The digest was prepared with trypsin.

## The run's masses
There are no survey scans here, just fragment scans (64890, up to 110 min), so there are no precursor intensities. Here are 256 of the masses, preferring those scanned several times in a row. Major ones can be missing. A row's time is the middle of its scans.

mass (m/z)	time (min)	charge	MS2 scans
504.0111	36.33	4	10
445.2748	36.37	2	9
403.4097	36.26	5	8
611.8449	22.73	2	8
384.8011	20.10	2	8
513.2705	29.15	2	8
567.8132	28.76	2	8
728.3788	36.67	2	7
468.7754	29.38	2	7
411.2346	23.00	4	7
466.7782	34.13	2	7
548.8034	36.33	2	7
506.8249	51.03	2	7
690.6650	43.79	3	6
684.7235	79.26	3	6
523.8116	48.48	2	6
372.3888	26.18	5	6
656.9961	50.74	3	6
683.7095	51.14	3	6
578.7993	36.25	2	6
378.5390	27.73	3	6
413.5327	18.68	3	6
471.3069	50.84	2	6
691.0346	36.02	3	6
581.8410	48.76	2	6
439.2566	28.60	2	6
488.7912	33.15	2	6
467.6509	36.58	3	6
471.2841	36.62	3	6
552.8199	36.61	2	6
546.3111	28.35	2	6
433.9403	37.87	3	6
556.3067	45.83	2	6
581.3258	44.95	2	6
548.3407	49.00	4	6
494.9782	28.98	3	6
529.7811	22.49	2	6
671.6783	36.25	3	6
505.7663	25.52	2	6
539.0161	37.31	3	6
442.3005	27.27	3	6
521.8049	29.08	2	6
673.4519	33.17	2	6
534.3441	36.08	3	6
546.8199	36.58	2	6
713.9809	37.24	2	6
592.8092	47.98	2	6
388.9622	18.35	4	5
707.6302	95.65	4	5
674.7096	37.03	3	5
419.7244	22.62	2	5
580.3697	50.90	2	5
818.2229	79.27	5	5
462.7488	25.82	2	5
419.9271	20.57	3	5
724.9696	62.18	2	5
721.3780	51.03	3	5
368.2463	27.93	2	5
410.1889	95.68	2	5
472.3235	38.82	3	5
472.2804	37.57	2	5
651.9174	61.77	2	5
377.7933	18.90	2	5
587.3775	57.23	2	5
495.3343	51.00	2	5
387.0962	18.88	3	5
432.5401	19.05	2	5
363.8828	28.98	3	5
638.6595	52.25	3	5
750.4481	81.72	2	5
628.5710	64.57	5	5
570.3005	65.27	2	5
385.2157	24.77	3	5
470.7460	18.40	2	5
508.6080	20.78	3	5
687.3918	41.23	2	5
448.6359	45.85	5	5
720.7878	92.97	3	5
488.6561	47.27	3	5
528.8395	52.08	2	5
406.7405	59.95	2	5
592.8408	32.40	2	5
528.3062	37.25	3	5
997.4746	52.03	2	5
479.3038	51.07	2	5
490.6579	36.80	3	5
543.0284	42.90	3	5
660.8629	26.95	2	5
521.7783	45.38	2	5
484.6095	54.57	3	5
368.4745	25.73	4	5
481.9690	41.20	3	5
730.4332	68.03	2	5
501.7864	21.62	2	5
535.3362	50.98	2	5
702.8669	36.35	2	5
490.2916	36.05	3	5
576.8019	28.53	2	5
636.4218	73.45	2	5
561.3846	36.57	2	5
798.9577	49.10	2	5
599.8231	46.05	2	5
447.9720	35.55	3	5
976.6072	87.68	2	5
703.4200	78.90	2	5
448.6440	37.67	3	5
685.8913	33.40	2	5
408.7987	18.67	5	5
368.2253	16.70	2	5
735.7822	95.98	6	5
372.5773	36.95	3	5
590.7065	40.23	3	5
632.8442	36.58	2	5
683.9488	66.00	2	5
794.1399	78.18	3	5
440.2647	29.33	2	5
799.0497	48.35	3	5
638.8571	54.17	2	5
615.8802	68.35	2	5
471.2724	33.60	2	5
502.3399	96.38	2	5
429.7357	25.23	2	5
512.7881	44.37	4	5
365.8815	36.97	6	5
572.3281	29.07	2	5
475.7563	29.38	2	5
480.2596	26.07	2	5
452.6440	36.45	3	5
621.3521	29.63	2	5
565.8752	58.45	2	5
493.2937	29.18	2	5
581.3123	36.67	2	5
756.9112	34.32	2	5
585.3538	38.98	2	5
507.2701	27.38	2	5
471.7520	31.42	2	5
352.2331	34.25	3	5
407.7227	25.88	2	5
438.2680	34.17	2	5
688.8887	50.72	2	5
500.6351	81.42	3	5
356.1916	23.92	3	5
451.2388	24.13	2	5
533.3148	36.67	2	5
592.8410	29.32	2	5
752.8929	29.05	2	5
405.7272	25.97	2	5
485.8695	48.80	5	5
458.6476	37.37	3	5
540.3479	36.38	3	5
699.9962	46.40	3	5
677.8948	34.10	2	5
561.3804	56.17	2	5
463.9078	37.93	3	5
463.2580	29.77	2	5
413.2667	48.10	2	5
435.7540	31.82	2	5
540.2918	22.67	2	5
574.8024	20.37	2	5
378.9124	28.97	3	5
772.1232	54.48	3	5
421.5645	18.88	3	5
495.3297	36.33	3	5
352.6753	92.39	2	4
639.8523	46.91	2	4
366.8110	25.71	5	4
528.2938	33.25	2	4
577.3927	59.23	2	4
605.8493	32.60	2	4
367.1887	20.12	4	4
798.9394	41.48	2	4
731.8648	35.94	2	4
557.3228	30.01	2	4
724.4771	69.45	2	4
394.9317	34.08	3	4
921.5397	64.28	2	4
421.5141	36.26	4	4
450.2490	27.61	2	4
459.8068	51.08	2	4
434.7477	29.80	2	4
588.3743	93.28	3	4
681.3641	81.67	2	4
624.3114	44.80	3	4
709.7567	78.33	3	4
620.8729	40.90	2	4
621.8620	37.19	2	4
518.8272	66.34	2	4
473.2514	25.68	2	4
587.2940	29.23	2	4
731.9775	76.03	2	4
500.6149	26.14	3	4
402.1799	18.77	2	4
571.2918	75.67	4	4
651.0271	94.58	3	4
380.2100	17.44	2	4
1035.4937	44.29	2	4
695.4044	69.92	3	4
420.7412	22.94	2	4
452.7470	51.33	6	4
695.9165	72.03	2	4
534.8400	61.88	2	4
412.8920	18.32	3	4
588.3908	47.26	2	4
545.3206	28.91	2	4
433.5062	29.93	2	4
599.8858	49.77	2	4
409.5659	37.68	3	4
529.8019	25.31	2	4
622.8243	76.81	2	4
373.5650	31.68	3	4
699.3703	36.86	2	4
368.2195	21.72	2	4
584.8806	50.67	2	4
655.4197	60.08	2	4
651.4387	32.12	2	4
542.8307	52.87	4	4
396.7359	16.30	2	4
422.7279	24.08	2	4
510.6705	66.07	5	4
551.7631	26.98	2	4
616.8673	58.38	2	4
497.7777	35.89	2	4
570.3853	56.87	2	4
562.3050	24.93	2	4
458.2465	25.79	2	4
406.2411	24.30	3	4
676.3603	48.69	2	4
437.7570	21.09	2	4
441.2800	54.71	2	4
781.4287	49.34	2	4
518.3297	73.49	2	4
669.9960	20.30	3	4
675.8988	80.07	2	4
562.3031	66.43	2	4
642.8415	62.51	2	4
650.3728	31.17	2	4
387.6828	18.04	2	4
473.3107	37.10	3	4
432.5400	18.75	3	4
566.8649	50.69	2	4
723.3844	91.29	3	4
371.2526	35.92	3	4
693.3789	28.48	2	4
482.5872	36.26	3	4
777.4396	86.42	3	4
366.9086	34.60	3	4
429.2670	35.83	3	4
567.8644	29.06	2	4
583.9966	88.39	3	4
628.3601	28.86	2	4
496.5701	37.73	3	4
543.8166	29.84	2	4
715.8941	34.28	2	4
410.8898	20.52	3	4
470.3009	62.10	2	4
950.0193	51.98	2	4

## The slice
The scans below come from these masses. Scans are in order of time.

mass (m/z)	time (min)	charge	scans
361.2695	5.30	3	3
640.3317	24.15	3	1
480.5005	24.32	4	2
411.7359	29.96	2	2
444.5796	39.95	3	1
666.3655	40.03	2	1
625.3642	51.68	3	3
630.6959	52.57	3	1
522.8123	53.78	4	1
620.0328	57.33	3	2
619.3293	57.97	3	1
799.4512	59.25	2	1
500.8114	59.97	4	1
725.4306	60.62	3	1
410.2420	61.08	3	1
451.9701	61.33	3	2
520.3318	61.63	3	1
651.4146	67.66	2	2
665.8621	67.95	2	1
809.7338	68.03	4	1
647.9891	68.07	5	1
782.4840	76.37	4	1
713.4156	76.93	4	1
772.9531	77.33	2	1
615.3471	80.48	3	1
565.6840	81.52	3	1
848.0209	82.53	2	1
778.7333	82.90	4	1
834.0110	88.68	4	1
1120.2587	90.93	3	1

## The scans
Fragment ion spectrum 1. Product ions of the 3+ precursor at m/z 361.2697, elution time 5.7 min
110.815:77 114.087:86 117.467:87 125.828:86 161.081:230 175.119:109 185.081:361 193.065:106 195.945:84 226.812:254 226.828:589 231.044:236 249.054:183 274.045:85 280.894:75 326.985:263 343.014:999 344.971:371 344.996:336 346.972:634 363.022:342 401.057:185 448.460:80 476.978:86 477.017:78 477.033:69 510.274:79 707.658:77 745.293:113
Possible identities: no reliable match

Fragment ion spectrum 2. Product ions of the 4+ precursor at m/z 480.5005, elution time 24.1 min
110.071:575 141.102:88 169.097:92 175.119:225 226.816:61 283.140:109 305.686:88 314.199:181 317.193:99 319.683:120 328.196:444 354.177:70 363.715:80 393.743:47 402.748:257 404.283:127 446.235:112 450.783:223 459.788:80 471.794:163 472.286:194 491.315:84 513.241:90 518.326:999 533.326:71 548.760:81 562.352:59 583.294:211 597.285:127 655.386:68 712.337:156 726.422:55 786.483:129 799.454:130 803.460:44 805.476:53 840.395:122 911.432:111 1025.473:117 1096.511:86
Possible identities:
1. [TMTpro]-VNHAPANAQEHEAAR, 99%
Fragment matches:
110.071 575 imm. H
141.102 88 int(AP-CO)
169.097 92 int(AP)
175.119 225 y1
226.816 61 unassigned
283.140 109 int(PAN)
305.686 88 unassigned
314.199 181 unassigned
317.193 99 y3
319.683 120 b3-NH3++
328.196 444 b3++
354.177 70 int(APAN)
363.715 80 b4++
393.743 47 unassigned
402.748 257 unassigned
404.283 127 b1
446.235 112 y4
450.783 223 unassigned
459.788 80 unassigned
471.794 163 unassigned
472.286 194 unassigned
491.315 84 unassigned
513.241 90 y9++
518.326 999 b2
533.326 71 unassigned
548.760 81 y10++
562.352 59 unassigned
583.294 211 y5
597.285 127 y11++
655.386 68 b3
712.337 156 y6
726.422 55 b4
786.483 129 unassigned
799.454 130 unassigned
803.460 44 unassigned
805.476 53 unassigned
840.395 122 y7
911.432 111 y8
1025.473 117 y9
1096.511 86 y10

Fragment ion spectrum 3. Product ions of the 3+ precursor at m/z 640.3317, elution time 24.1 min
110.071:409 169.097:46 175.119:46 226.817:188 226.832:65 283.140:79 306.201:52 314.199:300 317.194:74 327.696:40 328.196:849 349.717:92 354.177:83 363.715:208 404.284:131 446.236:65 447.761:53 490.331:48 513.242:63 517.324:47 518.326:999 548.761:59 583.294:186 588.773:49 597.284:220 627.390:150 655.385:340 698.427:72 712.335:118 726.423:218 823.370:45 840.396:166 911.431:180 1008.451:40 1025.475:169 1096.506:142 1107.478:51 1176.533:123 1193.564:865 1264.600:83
Same neutral mass as scan 2, at another charge and at about the same time. The peaks in common include that scan's y6, y7, y8, y9, y9++, y10, y10++ and y11++.
Possible identities:
1. [TMTpro]-VNHAPANAQEHEAAR, 99%
Fragment matches:
110.071 409 imm. H
169.097 46 int(AP)
175.119 46 y1
226.817 188 unassigned
226.832 65 unassigned
283.140 79 int(PAN)
306.201 52 unassigned
314.199 300 unassigned
317.194 74 y3
327.696 40 unassigned
328.196 849 b3++
349.717 92 unassigned
354.177 83 int(APAN)
363.715 208 b4++
404.284 131 b1
446.236 65 y4
447.761 53 b6++
490.331 48 a2
513.242 63 y9++
517.324 47 unassigned
518.326 999 b2
548.761 59 y10++
583.294 186 y5
588.773 49 y11-NH3++
597.284 220 y11++
627.390 150 a3
655.385 340 b3
698.427 72 a4
712.335 118 y6
726.423 218 b4
823.370 45 y7-NH3
840.396 166 y7
911.431 180 y8
1008.451 40 y9-NH3
1025.475 169 y9
1096.506 142 y10
1107.478 51 unassigned
1176.533 123 y11-NH3
1193.564 865 y11
1264.600 83 y12

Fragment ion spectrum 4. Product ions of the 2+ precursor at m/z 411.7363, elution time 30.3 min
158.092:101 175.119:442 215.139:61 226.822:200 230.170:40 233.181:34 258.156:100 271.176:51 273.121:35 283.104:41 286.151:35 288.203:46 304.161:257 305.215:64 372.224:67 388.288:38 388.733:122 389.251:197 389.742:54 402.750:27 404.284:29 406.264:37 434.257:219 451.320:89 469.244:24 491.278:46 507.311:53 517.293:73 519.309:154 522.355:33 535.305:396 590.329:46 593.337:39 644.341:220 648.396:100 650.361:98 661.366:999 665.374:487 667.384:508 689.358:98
Possible identities: no reliable match

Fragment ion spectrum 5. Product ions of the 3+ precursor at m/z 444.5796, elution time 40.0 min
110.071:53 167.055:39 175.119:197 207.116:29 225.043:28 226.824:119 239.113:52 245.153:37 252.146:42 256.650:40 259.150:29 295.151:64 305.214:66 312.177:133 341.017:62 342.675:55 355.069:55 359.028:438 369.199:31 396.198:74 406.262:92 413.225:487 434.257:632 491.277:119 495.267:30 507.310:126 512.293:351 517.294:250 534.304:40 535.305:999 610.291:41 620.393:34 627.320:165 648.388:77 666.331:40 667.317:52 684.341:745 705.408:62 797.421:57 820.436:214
Possible identities:
1. [TMTpro]-ETLGDVTHR, 99%
Fragment matches:
110.071 53 imm. H
167.055 39 unassigned
175.119 197 y1
207.116 29 y3++
225.043 28 unassigned
226.824 119 unassigned
239.113 52 int(TH)
245.153 37 unassigned
252.146 42 unassigned
256.650 40 y4++
259.150 29 unassigned
295.151 64 y2-NH3
305.214 66 intact tag
312.177 133 y2
341.017 62 unassigned
342.675 55 y6++
355.069 55 unassigned
359.028 438 unassigned
369.199 31 unassigned
396.198 74 y3-NH3
406.262 92 a1
413.225 487 y3
434.257 632 b1
491.277 119 unassigned
495.267 30 y4-NH3
507.310 126 a2
512.293 351 y4
517.294 250 b2-H2O
534.304 40 unassigned
535.305 999 b2
610.291 41 y5-NH3
620.393 34 a3
627.320 165 y5
648.388 77 b3
666.331 40 y6-H2O
667.317 52 y6-NH3
684.341 745 y6
705.408 62 b4
797.421 57 y7
820.436 214 b5

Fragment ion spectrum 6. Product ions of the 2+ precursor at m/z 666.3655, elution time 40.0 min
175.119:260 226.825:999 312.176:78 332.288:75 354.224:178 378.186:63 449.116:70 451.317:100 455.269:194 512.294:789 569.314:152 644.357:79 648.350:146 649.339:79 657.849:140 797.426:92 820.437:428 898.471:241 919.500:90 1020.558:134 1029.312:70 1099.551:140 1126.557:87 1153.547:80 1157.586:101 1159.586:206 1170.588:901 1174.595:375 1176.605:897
Same neutral mass as scan 5, at another charge and at about the same time. The peaks in common include scan 5's b5, y1, y2, y4 and y7.
Possible identities:
1. [TMTpro]-ETLGDVTHR, 99%
Fragment matches:
175.119 260 y1
226.825 999 unassigned
312.176 78 y2
332.288 75 unassigned
354.224 178 unassigned
378.186 63 unassigned
449.116 70 unassigned
451.317 100 unassigned
455.269 194 unassigned
512.294 789 y4
569.314 152 unassigned
644.357 79 unassigned
648.350 146 unassigned
649.339 79 unassigned
657.849 140 parent-NH3++
797.426 92 y7
820.437 428 b5
898.471 241 y8
919.500 90 b6
1020.558 134 b7
1029.312 70 unassigned
1099.551 140 unassigned
1126.557 87 unassigned
1153.547 80 unassigned
1157.586 101 unassigned
1159.586 206 unassigned
1170.588 901 unassigned
1174.595 375 unassigned
1176.605 897 unassigned

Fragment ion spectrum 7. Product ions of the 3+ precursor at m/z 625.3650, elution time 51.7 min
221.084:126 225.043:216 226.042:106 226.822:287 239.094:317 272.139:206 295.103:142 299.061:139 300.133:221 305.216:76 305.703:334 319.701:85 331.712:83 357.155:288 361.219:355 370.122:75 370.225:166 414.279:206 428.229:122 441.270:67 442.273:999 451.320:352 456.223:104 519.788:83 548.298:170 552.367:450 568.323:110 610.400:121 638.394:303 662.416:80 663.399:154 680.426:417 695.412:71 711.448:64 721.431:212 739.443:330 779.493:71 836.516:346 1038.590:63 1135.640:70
Possible identities:
1. [TMTpro]-HPVTPW[Oxidation]GVQTK[TMTpro], 75%
Fragment matches:
221.084 126 unassigned
225.043 216 unassigned
226.042 106 unassigned
226.822 287 unassigned
239.094 317 unassigned
272.139 206 int(PW[Oxidation]-CO)
295.103 142 unassigned
299.061 139 unassigned
300.133 221 int(PW[Oxidation])
305.216 76 intact tag
305.703 334 unassigned
319.701 85 b3++
331.712 83 y3-H2O++
357.155 288 int(PW[Oxidation]G)
361.219 355 b4-H2O++
370.122 75 unassigned
370.225 166 b4++
414.279 206 a1
428.229 122 unassigned
441.270 67 unassigned
442.273 999 b1
451.320 352 y1
456.223 104 int(PW[Oxidation]GV)
519.788 83 b6++
548.298 170 b7++
552.367 450 y2
568.323 110 y7++
610.400 121 a3
638.394 303 b3
662.416 80 y3-H2O
663.399 154 y3-NH3
680.426 417 y3
695.412 71 unassigned
711.448 64 a4
721.431 212 b4-H2O
739.443 330 b4
779.493 71 y4
836.516 346 y5
1038.590 63 y6
1135.640 70 y7

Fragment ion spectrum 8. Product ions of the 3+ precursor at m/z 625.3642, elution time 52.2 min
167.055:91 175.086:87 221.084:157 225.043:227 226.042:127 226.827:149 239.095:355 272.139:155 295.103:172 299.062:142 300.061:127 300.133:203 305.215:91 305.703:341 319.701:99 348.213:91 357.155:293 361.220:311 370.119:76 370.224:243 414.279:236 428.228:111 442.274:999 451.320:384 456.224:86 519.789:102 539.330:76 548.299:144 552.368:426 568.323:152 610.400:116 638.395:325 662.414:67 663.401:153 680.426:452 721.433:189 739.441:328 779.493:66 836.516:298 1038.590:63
Possible identities:
1. [TMTpro]-HPVTPW[Oxidation]GVQTK[TMTpro], 85%
2. [TMTpro]-HPVTP[Oxidation]WGVQTK[TMTpro], 5%
Same sequence; the site is what is uncertain.
Fragment matches, assuming the first:
167.055 91 unassigned
175.086 87 unassigned
221.084 157 unassigned
225.043 227 unassigned
226.042 127 unassigned
226.827 149 unassigned
239.095 355 unassigned
272.139 155 int(PW[Oxidation]-CO)
295.103 172 unassigned
299.062 142 unassigned
300.061 127 unassigned
300.133 203 int(PW[Oxidation])
305.215 91 intact tag
305.703 341 unassigned
319.701 99 b3++
348.213 91 unassigned
357.155 293 int(PW[Oxidation]G)
361.220 311 b4-H2O++
370.119 76 unassigned
370.224 243 b4++
414.279 236 a1
428.228 111 unassigned
442.274 999 b1
451.320 384 y1
456.224 86 int(PW[Oxidation]GV)
519.789 102 b6++
539.330 76 b2
548.299 144 b7++
552.368 426 y2
568.323 152 y7++
610.400 116 a3
638.395 325 b3
662.414 67 y3-H2O
663.401 153 y3-NH3
680.426 452 y3
721.433 189 b4-H2O
739.441 328 b4
779.493 66 y4
836.516 298 y5
1038.590 63 y6

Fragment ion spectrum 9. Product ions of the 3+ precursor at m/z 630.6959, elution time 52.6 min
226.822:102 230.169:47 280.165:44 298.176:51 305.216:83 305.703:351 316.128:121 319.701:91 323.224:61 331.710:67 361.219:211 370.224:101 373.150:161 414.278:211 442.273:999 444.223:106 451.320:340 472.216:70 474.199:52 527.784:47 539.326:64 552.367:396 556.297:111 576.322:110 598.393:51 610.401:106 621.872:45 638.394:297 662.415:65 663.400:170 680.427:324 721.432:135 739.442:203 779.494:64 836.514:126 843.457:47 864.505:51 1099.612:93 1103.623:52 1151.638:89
Against scan 8, this peptide measures about 16.00 Da heavier. Shared peaks include scan 8's b3++, b4, b4++, y1, y2, y3, y4 and y5. Moved by the same mass, divided by the ion's charge: that scan's b6++ to 527.784, b7++ to 556.297, y7++ to 576.322.
Possible identities:
1. [TMTpro]-HPVTPW[Dioxidation]GVQTK[TMTpro], 90%
Fragment matches:
226.822 102 unassigned
230.169 47 unassigned
280.165 44 int(PVT-H2O)
298.176 51 int(PVT)
305.216 83 intact tag
305.703 351 unassigned
316.128 121 int(PW[Dioxidation])
319.701 91 b3++
323.224 61 unassigned
331.710 67 y3-H2O++
361.219 211 b4-H2O++
370.224 101 b4++
373.150 161 int(PW[Dioxidation]G)
414.278 211 a1
442.273 999 b1
444.223 106 unassigned
451.320 340 y1
472.216 70 int(PW[Dioxidation]GV)
474.199 52 int(TPW[Dioxidation]G)
527.784 47 b6++
539.326 64 b2
552.367 396 y2
556.297 111 b7++
576.322 110 y7++
598.393 51 unassigned
610.401 106 a3
621.872 45 unassigned
638.394 297 b3
662.415 65 y3-H2O
663.400 170 y3-NH3
680.427 324 y3
721.432 135 b4-H2O
739.442 203 b4
779.494 64 y4
836.514 126 y5
843.457 47 unassigned
864.505 51 unassigned
1099.612 93 unassigned
1103.623 52 unassigned
1151.638 89 y7

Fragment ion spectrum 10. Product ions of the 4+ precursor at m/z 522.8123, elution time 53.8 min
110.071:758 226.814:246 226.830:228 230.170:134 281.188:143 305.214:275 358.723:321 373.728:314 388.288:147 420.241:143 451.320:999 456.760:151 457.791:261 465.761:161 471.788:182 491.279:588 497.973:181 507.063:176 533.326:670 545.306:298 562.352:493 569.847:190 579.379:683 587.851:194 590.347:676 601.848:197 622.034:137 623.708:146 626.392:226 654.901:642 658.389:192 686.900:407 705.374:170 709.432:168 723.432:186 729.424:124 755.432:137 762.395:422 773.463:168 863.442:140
Possible identities:
1. [TMTpro]-LDGRPVM[Oxidation]IIGHQK[TMTpro], 99%
Fragment matches:
110.071 758 imm. H
226.814 246 unassigned
226.830 228 unassigned
230.170 134 unassigned
281.188 143 unassigned
305.214 275 intact tag
358.723 321 y3++
373.728 314 b4++
388.288 147 unassigned
420.241 143 unassigned
451.320 999 y1
456.760 151 unassigned
457.791 261 unassigned
465.761 161 unassigned
471.788 182 b6++
491.279 588 unassigned
497.973 181 unassigned
507.063 176 unassigned
533.326 670 b2
545.306 298 b7++
562.352 493 a3
569.847 190 unassigned
579.379 683 y2
587.851 194 unassigned
590.347 676 b3
601.848 197 b8++
622.034 137 unassigned
623.708 146 unassigned
626.392 226 unassigned
654.901 642 unassigned
658.389 192 b9++
686.900 407 b10++
705.374 170 unassigned
709.432 168 unassigned
723.432 186 unassigned
729.424 124 b4-NH3
755.432 137 b11++
762.395 422 unassigned
773.463 168 y4
863.442 140 unassigned

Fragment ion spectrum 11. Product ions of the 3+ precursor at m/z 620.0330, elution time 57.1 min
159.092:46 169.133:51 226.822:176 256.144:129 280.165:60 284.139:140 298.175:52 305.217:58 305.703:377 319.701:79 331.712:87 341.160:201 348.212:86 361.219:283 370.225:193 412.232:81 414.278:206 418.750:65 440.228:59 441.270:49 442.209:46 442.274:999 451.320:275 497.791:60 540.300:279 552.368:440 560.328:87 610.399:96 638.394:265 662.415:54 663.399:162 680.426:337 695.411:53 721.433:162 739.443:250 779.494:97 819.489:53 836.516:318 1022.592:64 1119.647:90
Compared with scan 8, this peptide measures about 15.99 Da lighter. Shared peaks include scan 8's b3++, b4, b4++, y1, y2, y3, y4 and y5. Shifted by that mass, divided by the ion's charge: that scan's b7++ to 540.300, y7++ to 560.328.
Possible identities:
1. [TMTpro]-HPVTPWGVQTK[TMTpro], 99%
Fragment matches:
159.092 46 imm. W
169.133 51 unassigned
226.822 176 unassigned
256.144 129 int(PW-CO)
280.165 60 int(PVT-H2O)
284.139 140 int(PW)
298.175 52 int(PVT)
305.217 58 intact tag
305.703 377 unassigned
319.701 79 b3++
331.712 87 y3-H2O++
341.160 201 int(PWG)
348.212 86 unassigned
361.219 283 b4-H2O++
370.225 193 b4++
412.232 81 unassigned
414.278 206 a1
418.750 65 b5++
440.228 59 int(PWGV)
441.270 49 unassigned
442.209 46 int(TPWG)
442.274 999 b1
451.320 275 y1
497.791 60 unassigned
540.300 279 b7++
552.368 440 y2
560.328 87 y7++
610.399 96 a3
638.394 265 b3
662.415 54 y3-H2O
663.399 162 y3-NH3
680.426 337 y3
695.411 53 unassigned
721.433 162 b4-H2O
739.443 250 b4
779.494 97 y4
819.489 53 y5-NH3
836.516 318 y5
1022.592 64 unassigned
1119.647 90 y7

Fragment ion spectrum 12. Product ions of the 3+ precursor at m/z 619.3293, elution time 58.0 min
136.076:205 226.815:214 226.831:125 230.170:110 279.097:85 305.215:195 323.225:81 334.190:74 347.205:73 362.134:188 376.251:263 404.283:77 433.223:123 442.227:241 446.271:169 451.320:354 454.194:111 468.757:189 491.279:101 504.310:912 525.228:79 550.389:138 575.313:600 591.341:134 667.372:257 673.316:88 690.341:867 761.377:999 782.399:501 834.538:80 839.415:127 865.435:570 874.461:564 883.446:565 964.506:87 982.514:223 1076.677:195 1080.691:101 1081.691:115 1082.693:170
Possible identities:
1. [TMTpro]-AQYDTVLAN[Deamidated]EVTAR, 99%
Fragment matches:
136.076 205 imm. Y
226.815 214 unassigned
226.831 125 unassigned
230.170 110 unassigned
279.097 85 int(YD)
305.215 195 intact tag
323.225 81 unassigned
334.190 74 unassigned
347.205 73 y3
362.134 188 unassigned
376.251 263 b1
404.283 77 unassigned
433.223 123 unassigned
442.227 241 unassigned
446.271 169 y4
451.320 354 unassigned
454.194 111 unassigned
468.757 189 unassigned
491.279 101 unassigned
504.310 912 b2
525.228 79 unassigned
550.389 138 unassigned
575.313 600 y5
591.341 134 unassigned
667.372 257 b3
673.316 88 y6-NH3
690.341 867 y6
761.377 999 y7
782.399 501 b4
834.538 80 unassigned
839.415 127 unassigned
865.435 570 b5-H2O
874.461 564 y8
883.446 565 b5
964.506 87 b6-H2O
982.514 223 b6
1076.677 195 unassigned
1080.691 101 unassigned
1081.691 115 unassigned
1082.693 170 unassigned

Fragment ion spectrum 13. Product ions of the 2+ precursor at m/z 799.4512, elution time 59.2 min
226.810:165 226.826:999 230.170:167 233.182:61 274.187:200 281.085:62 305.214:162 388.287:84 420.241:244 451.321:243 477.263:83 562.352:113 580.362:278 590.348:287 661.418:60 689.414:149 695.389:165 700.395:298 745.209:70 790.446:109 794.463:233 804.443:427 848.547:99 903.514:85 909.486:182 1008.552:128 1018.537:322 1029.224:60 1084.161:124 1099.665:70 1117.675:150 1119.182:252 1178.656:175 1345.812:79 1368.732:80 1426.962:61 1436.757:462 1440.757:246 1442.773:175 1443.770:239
Possible identities:
1. [TMTpro]-DGLVDVDEK[TMTpro], 99%
Fragment matches:
226.810 165 unassigned
226.826 999 unassigned
230.170 167 unassigned
233.182 61 unassigned
274.187 200 unassigned
281.085 62 unassigned
305.214 162 intact tag
388.287 84 unassigned
420.241 244 b1
451.321 243 y1
477.263 83 b2
562.352 113 a3
580.362 278 y2
590.348 287 b3
661.418 60 a4
689.414 149 b4
695.389 165 y3
700.395 298 unassigned
745.209 70 unassigned
790.446 109 parent-H2O++
794.463 233 y4
804.443 427 b5
848.547 99 unassigned
903.514 85 b6
909.486 182 y5
1008.552 128 y6
1018.537 322 b7
1029.224 60 unassigned
1084.161 124 unassigned
1099.665 70 unassigned
1117.675 150 unassigned
1119.182 252 unassigned
1178.656 175 y8
1345.812 79 unassigned
1368.732 80 unassigned
1426.962 61 unassigned
1436.757 462 unassigned
1440.757 246 unassigned
1442.773 175 unassigned
1443.770 239 unassigned

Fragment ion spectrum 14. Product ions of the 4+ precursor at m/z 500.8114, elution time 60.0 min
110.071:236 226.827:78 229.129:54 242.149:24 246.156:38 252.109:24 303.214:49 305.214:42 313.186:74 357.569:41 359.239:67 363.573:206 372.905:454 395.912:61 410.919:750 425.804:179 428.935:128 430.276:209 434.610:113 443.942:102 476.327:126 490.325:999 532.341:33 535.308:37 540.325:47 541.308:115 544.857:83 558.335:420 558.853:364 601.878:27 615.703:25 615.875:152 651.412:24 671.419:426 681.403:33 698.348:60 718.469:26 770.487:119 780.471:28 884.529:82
Possible identities:
1. [TMTpro]-LK[TMTpro]EHNVLQAIAR, 99%
Fragment matches:
110.071 236 imm. H
226.827 78 unassigned
229.129 54 y2-NH3
242.149 24 int(LQ)
246.156 38 y2
252.109 24 int(HN)
303.214 49 unassigned
305.214 42 intact tag
313.186 74 int(LQA)
357.569 41 unassigned
359.239 67 y3
363.573 206 unassigned
372.905 454 b4+++
395.912 61 unassigned
410.919 750 b5+++
425.804 179 b2++
428.935 128 unassigned
430.276 209 y4
434.610 113 unassigned
443.942 102 b6+++
476.327 126 unassigned
490.325 999 b3++
532.341 33 unassigned
535.308 37 unassigned
540.325 47 unassigned
541.308 115 y5-NH3
544.857 83 unassigned
558.335 420 y5
558.853 364 b4++
601.878 27 unassigned
615.703 25 unassigned
615.875 152 b5++
651.412 24 unassigned
671.419 426 y6
681.403 33 unassigned
698.348 60 unassigned
718.469 26 unassigned
770.487 119 y7
780.471 28 unassigned
884.529 82 y8

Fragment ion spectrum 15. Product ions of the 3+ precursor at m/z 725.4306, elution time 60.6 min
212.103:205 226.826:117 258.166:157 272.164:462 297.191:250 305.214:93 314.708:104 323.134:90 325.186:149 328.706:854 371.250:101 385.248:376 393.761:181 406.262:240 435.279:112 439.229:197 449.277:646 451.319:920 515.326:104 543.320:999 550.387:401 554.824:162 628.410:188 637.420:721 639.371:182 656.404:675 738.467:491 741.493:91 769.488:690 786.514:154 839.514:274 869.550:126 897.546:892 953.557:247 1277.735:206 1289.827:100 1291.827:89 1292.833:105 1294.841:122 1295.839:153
Possible identities:
1. [TMTpro]-THLLQPGGLNTTSVK[TMTpro], 99%
Fragment matches:
212.103 205 int(PGG)
226.826 117 unassigned
258.166 157 unassigned
272.164 462 b2++
297.191 250 unassigned
305.214 93 intact tag
314.708 104 unassigned
323.134 90 unassigned
325.186 149 int(PGGL)
328.706 854 b3++
371.250 101 unassigned
385.248 376 b4++
393.761 181 unassigned
406.262 240 b1
435.279 112 unassigned
439.229 197 int(PGGLN)
449.277 646 b5++
451.319 920 y1
515.326 104 a2
543.320 999 b2
550.387 401 y2
554.824 162 b8++
628.410 188 a3
637.420 721 y3
639.371 182 y10++
656.404 675 b3
738.467 491 y4
741.493 91 a4
769.488 690 b4
786.514 154 unassigned
839.514 274 y5
869.550 126 a5
897.546 892 b5
953.557 247 y6
1277.735 206 y10
1289.827 100 unassigned
1291.827 89 unassigned
1292.833 105 unassigned
1294.841 122 unassigned
1295.839 153 unassigned

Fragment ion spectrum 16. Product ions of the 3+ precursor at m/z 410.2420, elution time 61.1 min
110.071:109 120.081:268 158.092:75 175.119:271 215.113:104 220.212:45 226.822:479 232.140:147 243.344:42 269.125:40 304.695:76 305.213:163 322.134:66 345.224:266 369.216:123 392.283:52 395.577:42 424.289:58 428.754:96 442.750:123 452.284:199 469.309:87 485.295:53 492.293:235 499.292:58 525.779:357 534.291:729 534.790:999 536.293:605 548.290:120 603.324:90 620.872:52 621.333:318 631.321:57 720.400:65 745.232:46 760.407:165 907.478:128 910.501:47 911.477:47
Possible identities:
1. [TMTpro]-FREFLGR, 99%
Fragment matches:
110.071 109 unassigned
120.081 268 imm. F
158.092 75 y1-NH3
175.119 271 y1
215.113 104 y2-NH3
220.212 45 unassigned
226.822 479 unassigned
232.140 147 y2
243.344 42 unassigned
269.125 40 unassigned
304.695 76 b2++
305.213 163 intact tag
322.134 66 unassigned
345.224 266 y3
369.216 123 b3++
392.283 52 unassigned
395.577 42 unassigned
424.289 58 a1
428.754 96 unassigned
442.750 123 b4++
452.284 199 b1
469.309 87 unassigned
485.295 53 unassigned
492.293 235 y4
499.292 58 b5++
525.779 357 unassigned
534.291 729 unassigned
534.790 999 unassigned
536.293 605 unassigned
548.290 120 unassigned
603.324 90 y5-H2O
620.872 52 unassigned
621.333 318 y5
631.321 57 unassigned
720.400 65 b3-NH3
745.232 46 unassigned
760.407 165 y6-NH3
907.478 128 unassigned
910.501 47 unassigned
911.477 47 unassigned

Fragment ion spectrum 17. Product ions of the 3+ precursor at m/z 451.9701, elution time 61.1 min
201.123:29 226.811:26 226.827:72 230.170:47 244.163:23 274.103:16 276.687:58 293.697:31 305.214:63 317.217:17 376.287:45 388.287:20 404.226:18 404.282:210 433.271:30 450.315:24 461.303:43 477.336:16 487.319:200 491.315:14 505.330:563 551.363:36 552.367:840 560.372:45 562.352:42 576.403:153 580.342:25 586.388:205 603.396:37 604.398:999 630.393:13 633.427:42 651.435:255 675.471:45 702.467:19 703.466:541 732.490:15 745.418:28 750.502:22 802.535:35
Possible identities:
1. [TMTpro]-VTVVVTK[TMTpro], 98%
Fragment matches:
201.123 29 int(TV)
226.811 26 unassigned
226.827 72 unassigned
230.170 47 unassigned
244.163 23 unassigned
274.103 16 unassigned
276.687 58 y2++
293.697 31 unassigned
305.214 63 intact tag
317.217 17 y3-H2O++
376.287 45 a1
388.287 20 unassigned
404.226 18 unassigned
404.282 210 b1
433.271 30 unassigned
450.315 24 unassigned
461.303 43 unassigned
477.336 16 a2
487.319 200 b2-H2O
491.315 14 unassigned
505.330 563 b2
551.363 36 unassigned
552.367 840 y2
560.372 45 unassigned
562.352 42 unassigned
576.403 153 a3
580.342 25 unassigned
586.388 205 b3-H2O
603.396 37 unassigned
604.398 999 b3
630.393 13 unassigned
633.427 42 y3-H2O
651.435 255 y3
675.471 45 a4
702.467 19 unassigned
703.466 541 b4
732.490 15 y4-H2O
745.418 28 unassigned
750.502 22 y4
802.535 35 b5

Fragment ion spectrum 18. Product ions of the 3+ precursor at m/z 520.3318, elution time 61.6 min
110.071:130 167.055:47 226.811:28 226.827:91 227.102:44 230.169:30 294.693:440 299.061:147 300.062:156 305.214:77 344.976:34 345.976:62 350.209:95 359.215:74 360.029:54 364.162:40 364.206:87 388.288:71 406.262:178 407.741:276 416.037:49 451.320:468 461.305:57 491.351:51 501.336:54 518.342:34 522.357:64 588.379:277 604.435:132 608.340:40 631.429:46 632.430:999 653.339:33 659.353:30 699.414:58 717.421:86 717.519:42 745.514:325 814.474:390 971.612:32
Possible identities:
1. [TMTpro]-TLLIPEHK[TMTpro], 99%
Fragment matches:
110.071 130 imm. H
167.055 47 unassigned
226.811 28 unassigned
226.827 91 unassigned
227.102 44 int(PE)
230.169 30 unassigned
294.693 440 y2++
299.061 147 unassigned
300.062 156 unassigned
305.214 77 intact tag
344.976 34 unassigned
345.976 62 unassigned
350.209 95 y3-H2O++
359.215 74 y3++
360.029 54 unassigned
364.162 40 int(PEH)
364.206 87 unassigned
388.288 71 unassigned
406.262 178 b1
407.741 276 y4++
416.037 49 unassigned
451.320 468 y1
461.305 57 unassigned
491.351 51 a2
501.336 54 b2-H2O
518.342 34 unassigned
522.357 64 unassigned
588.379 277 y2
604.435 132 a3
608.340 40 unassigned
631.429 46 unassigned
632.430 999 b3
653.339 33 unassigned
659.353 30 unassigned
699.414 58 y3-H2O
717.421 86 y3
717.519 42 a4
745.514 325 b4
814.474 390 y4
971.612 32 b6

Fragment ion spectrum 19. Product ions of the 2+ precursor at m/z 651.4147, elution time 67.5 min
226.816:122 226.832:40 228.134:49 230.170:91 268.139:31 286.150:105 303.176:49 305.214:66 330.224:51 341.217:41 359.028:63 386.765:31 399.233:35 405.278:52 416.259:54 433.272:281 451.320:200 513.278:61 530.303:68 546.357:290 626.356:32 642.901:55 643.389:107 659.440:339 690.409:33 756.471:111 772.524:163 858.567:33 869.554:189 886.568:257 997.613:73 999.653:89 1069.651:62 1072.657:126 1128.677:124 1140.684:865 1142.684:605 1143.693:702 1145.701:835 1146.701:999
Possible identities:
1. [TMTpro]-QLILNIQR, 99%
Fragment matches:
226.816 122 unassigned
226.832 40 unassigned
228.134 49 unassigned
230.170 91 unassigned
268.139 31 unassigned
286.150 105 y2-NH3
303.176 49 y2
305.214 66 intact tag
330.224 51 unassigned
341.217 41 int(ILN)
359.028 63 unassigned
386.765 31 unassigned
399.233 35 y3-NH3
405.278 52 a1
416.259 54 y3
433.272 281 b1
451.320 200 unassigned
513.278 61 y4-NH3
530.303 68 y4
546.357 290 b2
626.356 32 y5-NH3
642.901 55 parent-NH3++
643.389 107 y5
659.440 339 b3
690.409 33 unassigned
756.471 111 y6
772.524 163 b4
858.567 33 a5
869.554 189 y7
886.568 257 b5
997.613 73 unassigned
999.653 89 b6
1069.651 62 unassigned
1072.657 126 unassigned
1128.677 124 unassigned
1140.684 865 unassigned
1142.684 605 unassigned
1143.693 702 unassigned
1145.701 835 unassigned
1146.701 999 unassigned

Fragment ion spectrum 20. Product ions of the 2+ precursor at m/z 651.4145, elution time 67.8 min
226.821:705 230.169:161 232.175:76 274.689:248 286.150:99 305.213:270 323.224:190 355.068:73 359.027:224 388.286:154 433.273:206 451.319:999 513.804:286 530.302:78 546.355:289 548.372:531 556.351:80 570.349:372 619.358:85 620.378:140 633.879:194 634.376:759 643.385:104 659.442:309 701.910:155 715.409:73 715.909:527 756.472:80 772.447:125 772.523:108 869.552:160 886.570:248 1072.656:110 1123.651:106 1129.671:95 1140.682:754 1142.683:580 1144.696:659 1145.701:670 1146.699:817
The same precursor as scan 19 and at about the same time. Recurring here: scan 19's b2, b3, b4, b5, y4, y5, y6 and y7.
Possible identities:
1. [TMTpro]-QLILNIQR, 90%
Fragment matches:
226.821 705 unassigned
230.169 161 unassigned
232.175 76 unassigned
274.689 248 unassigned
286.150 99 y2-NH3
305.213 270 intact tag
323.224 190 unassigned
355.068 73 unassigned
359.027 224 unassigned
388.286 154 unassigned
433.273 206 b1
451.319 999 unassigned
513.804 286 unassigned
530.302 78 y4
546.355 289 b2
548.372 531 unassigned
556.351 80 unassigned
570.349 372 unassigned
619.358 85 unassigned
620.378 140 unassigned
633.879 194 unassigned
634.376 759 unassigned
643.385 104 y5
659.442 309 b3
701.910 155 unassigned
715.409 73 unassigned
715.909 527 unassigned
756.472 80 y6
772.447 125 unassigned
772.523 108 b4
869.552 160 y7
886.570 248 b5
1072.656 110 unassigned
1123.651 106 unassigned
1129.671 95 unassigned
1140.682 754 unassigned
1142.683 580 unassigned
1144.696 659 unassigned
1145.701 670 unassigned
1146.699 817 unassigned

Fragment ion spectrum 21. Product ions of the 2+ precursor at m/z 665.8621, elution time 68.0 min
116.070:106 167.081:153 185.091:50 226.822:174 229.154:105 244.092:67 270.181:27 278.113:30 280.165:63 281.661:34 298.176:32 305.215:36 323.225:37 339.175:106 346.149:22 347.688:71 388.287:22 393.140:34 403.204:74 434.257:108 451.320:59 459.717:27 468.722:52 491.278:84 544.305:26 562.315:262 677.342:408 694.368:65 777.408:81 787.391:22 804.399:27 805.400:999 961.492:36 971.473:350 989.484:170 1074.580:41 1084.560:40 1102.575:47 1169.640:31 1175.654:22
Possible identities:
1. [TMTpro]-EGADQPSILP, 99%
Fragment matches:
116.070 106 y1
167.081 153 int(PS-H2O)
185.091 50 int(PS)
226.822 174 unassigned
229.154 105 y2
244.092 67 int(DQ)
270.181 27 unassigned
278.113 30 unassigned
280.165 63 int(PSI-H2O)
281.661 34 unassigned
298.176 32 int(PSI)
305.215 36 intact tag
323.225 37 unassigned
339.175 106 unassigned
346.149 22 unassigned
347.688 71 unassigned
388.287 22 unassigned
393.140 34 unassigned
403.204 74 unassigned
434.257 108 b1
451.320 59 unassigned
459.717 27 unassigned
468.722 52 unassigned
491.278 84 b2
544.305 26 b3-H2O
562.315 262 b3
677.342 408 b4
694.368 65 unassigned
777.408 81 a5
787.391 22 b5-H2O
804.399 27 unassigned
805.400 999 b5
961.492 36 a7
971.473 350 b7-H2O
989.484 170 b7
1074.580 41 a8
1084.560 40 b8-H2O
1102.575 47 b8
1169.640 31 unassigned
1175.654 22 unassigned

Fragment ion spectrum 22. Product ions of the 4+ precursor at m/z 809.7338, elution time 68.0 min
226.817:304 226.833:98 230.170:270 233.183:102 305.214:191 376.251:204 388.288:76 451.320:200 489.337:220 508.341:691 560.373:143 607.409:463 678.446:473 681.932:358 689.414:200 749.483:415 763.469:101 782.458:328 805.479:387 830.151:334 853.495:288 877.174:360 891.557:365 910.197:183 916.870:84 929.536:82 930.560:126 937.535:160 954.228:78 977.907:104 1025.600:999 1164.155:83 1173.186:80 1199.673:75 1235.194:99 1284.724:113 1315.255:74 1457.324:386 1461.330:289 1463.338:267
Possible identities:
1. [TMTpro]-AIAEQLK[TMTpro]YTGNK[TMTpro]DAAAAVGK[TMTpro], 99%
Fragment matches:
226.817 304 unassigned
226.833 98 unassigned
230.170 270 unassigned
233.183 102 unassigned
305.214 191 intact tag
376.251 204 b1
388.288 76 unassigned
451.320 200 y1
489.337 220 b2
508.341 691 y2
560.373 143 b3
607.409 463 y3
678.446 473 y4
681.932 358 b7++
689.414 200 b4
749.483 415 y5
763.469 101 b8++
782.458 328 b13+++
805.479 387 y11++
830.151 334 unassigned
853.495 288 b16+++
877.174 360 b17+++
891.557 365 y7
910.197 183 b18+++
916.870 84 unassigned
929.536 82 unassigned
930.560 126 b6
937.535 160 y13++
954.228 78 y19+++
977.907 104 unassigned
1025.600 999 unassigned
1164.155 83 unassigned
1173.186 80 b13++
1199.673 75 unassigned
1235.194 99 unassigned
1284.724 113 unassigned
1315.255 74 b17++
1457.324 386 unassigned
1461.330 289 unassigned
1463.338 267 unassigned

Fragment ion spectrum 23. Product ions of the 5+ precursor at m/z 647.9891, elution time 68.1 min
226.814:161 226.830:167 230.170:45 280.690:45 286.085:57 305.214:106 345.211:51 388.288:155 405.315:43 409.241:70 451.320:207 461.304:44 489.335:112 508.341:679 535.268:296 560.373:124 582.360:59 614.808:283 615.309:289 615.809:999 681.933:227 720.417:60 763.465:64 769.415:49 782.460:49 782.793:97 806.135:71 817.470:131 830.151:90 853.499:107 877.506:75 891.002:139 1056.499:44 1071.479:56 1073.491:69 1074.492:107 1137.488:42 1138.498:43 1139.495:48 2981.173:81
The same neutral mass as scan 22, in a different charge state and at about the same time. Shared peaks include that scan's b2, b3, b7++, b8++, b13+++, b16+++, y1 and y2.
Possible identities:
1. [TMTpro]-AIAEQLK[TMTpro]YTGNK[TMTpro]DAAAAVGK[TMTpro], 99%
Fragment matches:
226.814 161 unassigned
226.830 167 unassigned
230.170 45 unassigned
280.690 45 unassigned
286.085 57 unassigned
305.214 106 intact tag
345.211 51 unassigned
388.288 155 unassigned
405.315 43 unassigned
409.241 70 unassigned
451.320 207 y1
461.304 44 unassigned
489.335 112 b2
508.341 679 y2
535.268 296 unassigned
560.373 124 b3
582.360 59 unassigned
614.808 283 unassigned
615.309 289 unassigned
615.809 999 unassigned
681.933 227 b7++
720.417 60 unassigned
763.465 64 b8++
769.415 49 unassigned
782.460 49 b13+++
782.793 97 b13+++ isotope
806.135 71 b14+++
817.470 131 b5
830.151 90 unassigned
853.499 107 b16+++
877.506 75 unassigned
891.002 139 b11-NH3++
1056.499 44 unassigned
1071.479 56 unassigned
1073.491 69 unassigned
1074.492 107 unassigned
1137.488 42 unassigned
1138.498 43 unassigned
1139.495 48 unassigned
2981.173 81 unassigned

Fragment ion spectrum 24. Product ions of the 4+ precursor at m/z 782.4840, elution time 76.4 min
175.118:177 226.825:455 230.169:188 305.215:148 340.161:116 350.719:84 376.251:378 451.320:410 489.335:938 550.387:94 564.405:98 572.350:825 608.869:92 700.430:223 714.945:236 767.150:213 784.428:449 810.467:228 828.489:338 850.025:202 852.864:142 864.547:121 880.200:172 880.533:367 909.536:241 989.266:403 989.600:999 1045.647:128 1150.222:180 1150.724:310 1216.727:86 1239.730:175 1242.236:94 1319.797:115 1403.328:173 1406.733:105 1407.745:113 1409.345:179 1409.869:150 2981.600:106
Possible identities:
1. [TMTpro]-ALPNQPIK[TMTpro]LDVIK[TMTpro]PDGQVLR, 90%
Fragment matches:
175.118 177 y1
226.825 455 unassigned
230.169 188 unassigned
305.215 148 intact tag
340.161 116 int(PNQ)
350.719 84 unassigned
376.251 378 b1
451.320 410 unassigned
489.335 938 b2
550.387 94 unassigned
564.405 98 unassigned
572.350 825 y5
608.869 92 y8++
700.430 223 b4
714.945 236 y10++
767.150 213 y15+++
784.428 449 y7
810.467 228 unassigned
828.489 338 b5
850.025 202 b10++
852.864 142 unassigned
864.547 121 unassigned
880.200 172 y18+++
880.533 367 y18+++ isotope
909.536 241 unassigned
989.266 403 unassigned
989.600 999 unassigned
1045.647 128 unassigned
1150.222 180 y15++
1150.724 310 y15++ isotope
1216.727 86 y8
1239.730 175 unassigned
1242.236 94 unassigned
1319.797 115 y18++
1403.328 173 unassigned
1406.733 105 unassigned
1407.745 113 unassigned
1409.345 179 unassigned
1409.869 150 unassigned
2981.600 106 unassigned

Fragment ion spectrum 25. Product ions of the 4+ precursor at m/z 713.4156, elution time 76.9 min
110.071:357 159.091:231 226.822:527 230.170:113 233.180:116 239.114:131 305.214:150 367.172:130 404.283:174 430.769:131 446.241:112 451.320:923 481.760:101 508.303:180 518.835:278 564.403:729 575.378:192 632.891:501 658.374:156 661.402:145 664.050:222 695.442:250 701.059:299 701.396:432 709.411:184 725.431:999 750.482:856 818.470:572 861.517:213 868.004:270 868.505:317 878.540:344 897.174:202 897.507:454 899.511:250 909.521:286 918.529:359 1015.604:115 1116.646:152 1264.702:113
Possible identities:
1. [TMTpro]-VAEK[TMTpro]IDGQWVTHQWLK[TMTpro], 99%
Fragment matches:
110.071 357 imm. H
159.091 231 imm. W
226.822 527 unassigned
230.170 113 unassigned
233.180 116 unassigned
239.114 131 int(TH)
305.214 150 intact tag
367.172 130 int(THQ)
404.283 174 b1
430.769 131 unassigned
446.241 112 unassigned
451.320 923 y1
481.760 101 unassigned
508.303 180 y5++
518.835 278 b4++
564.403 729 y2
575.378 192 b5++
632.891 501 b6++
658.374 156 b12+++
661.402 145 b7++
664.050 222 unassigned
695.442 250 unassigned
701.059 299 b13+++
701.396 432 y8++
709.411 184 unassigned
725.431 999 b8++
750.482 856 y3
818.470 572 b9++
861.517 213 y4-NH3
868.004 270 b10++
868.505 317 b10++ isotope
878.540 344 y4
897.174 202 unassigned
897.507 454 unassigned
899.511 250 unassigned
909.521 286 b11-H2O++
918.529 359 b11++
1015.604 115 y5
1116.646 152 y6
1264.702 113 unassigned

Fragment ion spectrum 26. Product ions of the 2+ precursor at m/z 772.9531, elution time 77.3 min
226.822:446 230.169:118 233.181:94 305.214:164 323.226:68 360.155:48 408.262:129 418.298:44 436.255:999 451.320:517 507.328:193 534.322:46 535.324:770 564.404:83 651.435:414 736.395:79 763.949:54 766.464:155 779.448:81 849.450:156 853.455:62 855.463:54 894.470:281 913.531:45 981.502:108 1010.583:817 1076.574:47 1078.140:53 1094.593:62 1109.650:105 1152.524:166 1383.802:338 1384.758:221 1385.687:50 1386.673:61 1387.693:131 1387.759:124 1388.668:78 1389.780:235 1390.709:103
Possible identities:
1. [TMTpro]-MVPFDSIK[TMTpro], 99%
Fragment matches:
226.822 446 unassigned
230.169 118 unassigned
233.181 94 unassigned
305.214 164 intact tag
323.226 68 unassigned
360.155 48 int(PFD)
408.262 129 a1
418.298 44 unassigned
436.255 999 b1
451.320 517 y1
507.328 193 a2
534.322 46 unassigned
535.324 770 b2
564.404 83 y2
651.435 414 y3
736.395 79 unassigned
763.949 54 parent-H2O++
766.464 155 y4
779.448 81 b4
849.450 156 unassigned
853.455 62 unassigned
855.463 54 unassigned
894.470 281 b5
913.531 45 y5
981.502 108 b6
1010.583 817 y6
1076.574 47 b7-H2O
1078.140 53 unassigned
1094.593 62 b7
1109.650 105 y7
1152.524 166 unassigned
1383.802 338 unassigned
1384.758 221 unassigned
1385.687 50 unassigned
1386.673 61 unassigned
1387.693 131 unassigned
1387.759 124 unassigned
1388.668 78 unassigned
1389.780 235 unassigned
1390.709 103 unassigned

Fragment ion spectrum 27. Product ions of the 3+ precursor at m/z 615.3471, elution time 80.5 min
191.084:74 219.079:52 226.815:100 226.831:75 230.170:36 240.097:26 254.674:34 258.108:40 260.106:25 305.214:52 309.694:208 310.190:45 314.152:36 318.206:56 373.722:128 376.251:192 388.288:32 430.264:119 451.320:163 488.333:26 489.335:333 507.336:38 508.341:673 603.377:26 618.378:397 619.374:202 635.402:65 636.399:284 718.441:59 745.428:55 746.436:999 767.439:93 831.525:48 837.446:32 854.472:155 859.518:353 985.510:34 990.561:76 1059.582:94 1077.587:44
Possible identities:
1. [TMTpro]-AIEQLMSMQGK[TMTpro], 99%
Fragment matches:
191.084 74 int(MS-CO)
219.079 52 int(MS)
226.815 100 unassigned
226.831 75 unassigned
230.170 36 unassigned
240.097 26 int(EQ-H2O)
254.674 34 y2++
258.108 40 int(EQ)
260.106 25 int(MQ)
305.214 52 intact tag
309.694 208 unassigned
310.190 45 y3-NH3++
314.152 36 unassigned
318.206 56 unassigned
373.722 128 unassigned
376.251 192 b1
388.288 32 unassigned
430.264 119 unassigned
451.320 163 y1
488.333 26 unassigned
489.335 333 b2
507.336 38 unassigned
508.341 673 y2
603.377 26 unassigned
618.378 397 b3
619.374 202 y3-NH3
635.402 65 unassigned
636.399 284 y3
718.441 59 a4
745.428 55 unassigned
746.436 999 b4
767.439 93 y4
831.525 48 a5
837.446 32 y5-NH3
854.472 155 y5
859.518 353 b5
985.510 34 y6
990.561 76 b6
1059.582 94 b7-H2O
1077.587 44 b7

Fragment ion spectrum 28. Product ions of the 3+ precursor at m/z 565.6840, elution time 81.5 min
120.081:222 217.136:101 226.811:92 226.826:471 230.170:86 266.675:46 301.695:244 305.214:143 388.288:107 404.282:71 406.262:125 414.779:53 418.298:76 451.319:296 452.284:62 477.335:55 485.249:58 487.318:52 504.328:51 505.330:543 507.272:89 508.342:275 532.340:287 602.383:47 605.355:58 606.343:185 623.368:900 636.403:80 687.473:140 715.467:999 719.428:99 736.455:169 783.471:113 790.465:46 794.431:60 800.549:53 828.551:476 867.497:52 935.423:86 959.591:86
Possible identities:
1. [TMTpro]-TVPIIMIDGK[TMTpro], 99%
Fragment matches:
120.081 222 unassigned
217.136 101 unassigned
226.811 92 unassigned
226.826 471 unassigned
230.170 86 unassigned
266.675 46 unassigned
301.695 244 unassigned
305.214 143 intact tag
388.288 107 unassigned
404.282 71 unassigned
406.262 125 b1
414.779 53 unassigned
418.298 76 unassigned
451.319 296 y1
452.284 62 unassigned
477.335 55 a2
485.249 58 unassigned
487.318 52 b2-H2O
504.328 51 unassigned
505.330 543 b2
507.272 89 unassigned
508.342 275 y2
532.340 287 unassigned
602.383 47 b3
605.355 58 y3-H2O
606.343 185 y3-NH3
623.368 900 y3
636.403 80 unassigned
687.473 140 a4
715.467 999 b4
719.428 99 y4-NH3
736.455 169 y4
783.471 113 unassigned
790.465 46 unassigned
794.431 60 unassigned
800.549 53 unassigned
828.551 476 b5
867.497 52 y5
935.423 86 unassigned
959.591 86 b6

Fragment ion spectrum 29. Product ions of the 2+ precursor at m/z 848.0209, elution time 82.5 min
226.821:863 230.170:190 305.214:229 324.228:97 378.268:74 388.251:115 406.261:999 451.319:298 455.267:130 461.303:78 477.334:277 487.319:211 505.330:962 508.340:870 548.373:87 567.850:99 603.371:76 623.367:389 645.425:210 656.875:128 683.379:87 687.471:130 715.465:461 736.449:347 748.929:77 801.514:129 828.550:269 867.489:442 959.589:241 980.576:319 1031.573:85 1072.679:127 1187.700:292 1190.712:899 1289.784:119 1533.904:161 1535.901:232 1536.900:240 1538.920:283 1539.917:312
Same neutral mass as scan 28, in a different charge state. The peaks in common include scan 28's b4, b5, b6, y1, y2, y3, y4 and y5.
Possible identities:
1. [TMTpro]-TVPIIMIDGK[TMTpro], 99%
Fragment matches:
226.821 863 unassigned
230.170 190 unassigned
305.214 229 intact tag
324.228 97 int(PII)
378.268 74 a1
388.251 115 unassigned
406.261 999 b1
451.319 298 y1
455.267 130 int(PIIM)
461.303 78 unassigned
477.334 277 a2
487.319 211 b2-H2O
505.330 962 b2
508.340 870 y2
548.373 87 unassigned
567.850 99 unassigned
603.371 76 unassigned
623.367 389 y3
645.425 210 unassigned
656.875 128 unassigned
683.379 87 int(PIIMID)
687.471 130 a4
715.465 461 b4
736.449 347 y4
748.929 77 unassigned
801.514 129 unassigned
828.550 269 b5
867.489 442 y5
959.589 241 b6
980.576 319 y6
1031.573 85 unassigned
1072.679 127 b7
1187.700 292 b8
1190.712 899 y8
1289.784 119 y9
1533.904 161 unassigned
1535.901 232 unassigned
1536.900 240 unassigned
1538.920 283 unassigned
1539.917 312 unassigned

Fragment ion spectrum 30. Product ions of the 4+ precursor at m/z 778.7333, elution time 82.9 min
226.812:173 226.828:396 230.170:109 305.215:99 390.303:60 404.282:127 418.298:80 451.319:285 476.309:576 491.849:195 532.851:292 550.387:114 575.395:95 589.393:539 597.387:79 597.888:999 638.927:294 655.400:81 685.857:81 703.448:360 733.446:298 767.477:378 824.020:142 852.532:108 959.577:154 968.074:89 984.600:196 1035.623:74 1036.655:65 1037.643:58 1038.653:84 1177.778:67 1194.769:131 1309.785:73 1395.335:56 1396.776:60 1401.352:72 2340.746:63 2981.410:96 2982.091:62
Possible identities:
1. [TMTpro]-VK[TMTpro]DIIVEQLGVDPDK[TMTpro]VK[TMTpro], 99%
Fragment matches:
226.812 173 unassigned
226.828 396 unassigned
230.170 109 unassigned
305.215 99 intact tag
390.303 60 unassigned
404.282 127 b1
418.298 80 unassigned
451.319 285 y1
476.309 576 b3++
491.849 195 y3++
532.851 292 b4++
550.387 114 y2
575.395 95 unassigned
589.393 539 b5++
597.387 79 unassigned
597.888 999 y5++
638.927 294 b6++
655.400 81 y6++
685.857 81 unassigned
703.448 360 b7++
733.446 298 y8++
767.477 378 b8++
824.020 142 b9++
852.532 108 b10++
959.577 154 b12++
968.074 89 y12++
984.600 196 unassigned
1035.623 74 unassigned
1036.655 65 unassigned
1037.643 58 unassigned
1038.653 84 unassigned
1177.778 67 b5
1194.769 131 y5
1309.785 73 y6
1395.335 56 unassigned
1396.776 60 unassigned
1401.352 72 unassigned
2340.746 63 unassigned
2981.410 96 unassigned
2982.091 62 unassigned

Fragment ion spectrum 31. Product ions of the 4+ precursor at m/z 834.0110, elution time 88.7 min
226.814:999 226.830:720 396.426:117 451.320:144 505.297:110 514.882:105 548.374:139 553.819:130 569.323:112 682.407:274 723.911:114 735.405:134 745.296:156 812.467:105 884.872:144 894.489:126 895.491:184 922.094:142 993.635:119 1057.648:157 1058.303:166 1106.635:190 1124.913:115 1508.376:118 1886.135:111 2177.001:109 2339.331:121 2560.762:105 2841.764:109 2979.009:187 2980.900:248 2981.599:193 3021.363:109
Possible identities:
1. [TMTpro]-TYLPDIVIEAAEEK[TMTpro]GVIK[TMTpro]K[TMTpro], 90%
Fragment matches:
226.814 999 unassigned
226.830 720 unassigned
396.426 117 unassigned
451.320 144 y1
505.297 110 unassigned
514.882 105 unassigned
548.374 139 unassigned
553.819 130 unassigned
569.323 112 b2
682.407 274 b3
723.911 114 unassigned
735.405 134 unassigned
745.296 156 unassigned
812.467 105 unassigned
884.872 144 unassigned
894.489 126 b5
895.491 184 unassigned
922.094 142 y8++
993.635 119 unassigned
1057.648 157 y11++
1058.303 166 unassigned
1106.635 190 b7
1124.913 115 unassigned
1508.376 118 unassigned
1886.135 111 unassigned
2177.001 109 unassigned
2339.331 121 unassigned
2560.762 105 unassigned
2841.764 109 unassigned
2979.009 187 unassigned
2980.900 248 unassigned
2981.599 193 unassigned
3021.363 109 unassigned

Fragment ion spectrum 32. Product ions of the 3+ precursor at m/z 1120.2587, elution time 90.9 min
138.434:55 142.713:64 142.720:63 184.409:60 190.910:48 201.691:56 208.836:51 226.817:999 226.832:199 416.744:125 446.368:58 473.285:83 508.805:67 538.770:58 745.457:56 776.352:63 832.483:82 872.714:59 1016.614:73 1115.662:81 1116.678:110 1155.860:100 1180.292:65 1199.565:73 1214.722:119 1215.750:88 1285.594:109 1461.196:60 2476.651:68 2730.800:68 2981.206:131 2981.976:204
Possible identities:
1. [TMTpro]-SGVGGGILAVVPGVM[Oxidation]GIAAFSPPLDEDGNSVR, 60%
Fragment matches:
138.434 55 unassigned
142.713 64 unassigned
142.720 63 unassigned
184.409 60 unassigned
190.910 48 unassigned
201.691 56 unassigned
208.836 51 unassigned
226.817 999 unassigned
226.832 199 unassigned
416.744 125 unassigned
446.368 58 unassigned
473.285 83 unassigned
508.805 67 unassigned
538.770 58 unassigned
745.457 56 unassigned
776.352 63 y7
832.483 82 b7
872.714 59 unassigned
1016.614 73 b9
1115.662 81 b10
1116.678 110 unassigned
1155.860 100 unassigned
1180.292 65 unassigned
1199.565 73 unassigned
1214.722 119 b11
1215.750 88 unassigned
1285.594 109 y12
1461.196 60 unassigned
2476.651 68 unassigned
2730.800 68 unassigned
2981.206 131 unassigned
2981.976 204 unassigned

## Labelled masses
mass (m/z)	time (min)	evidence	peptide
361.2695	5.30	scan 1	unassigned
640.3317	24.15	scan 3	[TMTpro]-VNHAPANAQEHEAAR
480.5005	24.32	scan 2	[TMTpro]-VNHAPANAQEHEAAR
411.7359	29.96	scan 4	unassigned
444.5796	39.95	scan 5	[TMTpro]-ETLGDVTHR
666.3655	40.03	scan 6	[TMTpro]-ETLGDVTHR
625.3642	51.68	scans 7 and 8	[TMTpro]-HPVTPW[Oxidation]GVQTK[TMTpro] (site uncertain)
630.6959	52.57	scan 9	[TMTpro]-HPVTPW[Dioxidation]GVQTK[TMTpro]
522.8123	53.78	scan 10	[TMTpro]-LDGRPVM[Oxidation]IIGHQK[TMTpro]
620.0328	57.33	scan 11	[TMTpro]-HPVTPWGVQTK[TMTpro]
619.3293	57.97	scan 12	[TMTpro]-AQYDTVLAN[Deamidated]EVTAR
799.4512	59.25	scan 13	[TMTpro]-DGLVDVDEK[TMTpro]
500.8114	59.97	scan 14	[TMTpro]-LK[TMTpro]EHNVLQAIAR
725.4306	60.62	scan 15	[TMTpro]-THLLQPGGLNTTSVK[TMTpro]
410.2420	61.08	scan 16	[TMTpro]-FREFLGR
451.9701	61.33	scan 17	[TMTpro]-VTVVVTK[TMTpro]
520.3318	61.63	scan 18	[TMTpro]-TLLIPEHK[TMTpro]
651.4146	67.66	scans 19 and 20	[TMTpro]-QLILNIQR
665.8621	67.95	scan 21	[TMTpro]-EGADQPSILP
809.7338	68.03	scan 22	[TMTpro]-AIAEQLK[TMTpro]YTGNK[TMTpro]DAAAAVGK[TMTpro]
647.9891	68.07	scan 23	[TMTpro]-AIAEQLK[TMTpro]YTGNK[TMTpro]DAAAAVGK[TMTpro]
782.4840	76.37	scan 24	[TMTpro]-ALPNQPIK[TMTpro]LDVIK[TMTpro]PDGQVLR
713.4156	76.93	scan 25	[TMTpro]-VAEK[TMTpro]IDGQWVTHQWLK[TMTpro]
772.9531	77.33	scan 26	[TMTpro]-MVPFDSIK[TMTpro]
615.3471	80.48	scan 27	[TMTpro]-AIEQLMSMQGK[TMTpro]
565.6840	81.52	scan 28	[TMTpro]-TVPIIMIDGK[TMTpro]
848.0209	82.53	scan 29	[TMTpro]-TVPIIMIDGK[TMTpro]
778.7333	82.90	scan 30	[TMTpro]-VK[TMTpro]DIIVEQLGVDPDK[TMTpro]VK[TMTpro]
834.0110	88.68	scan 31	[TMTpro]-TYLPDIVIEAAEEK[TMTpro]GVIK[TMTpro]K[TMTpro]
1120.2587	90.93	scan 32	[TMTpro]-SGVGGGILAVVPGVM[Oxidation]GIAAFSPPLDEDGNSVR (uncertain)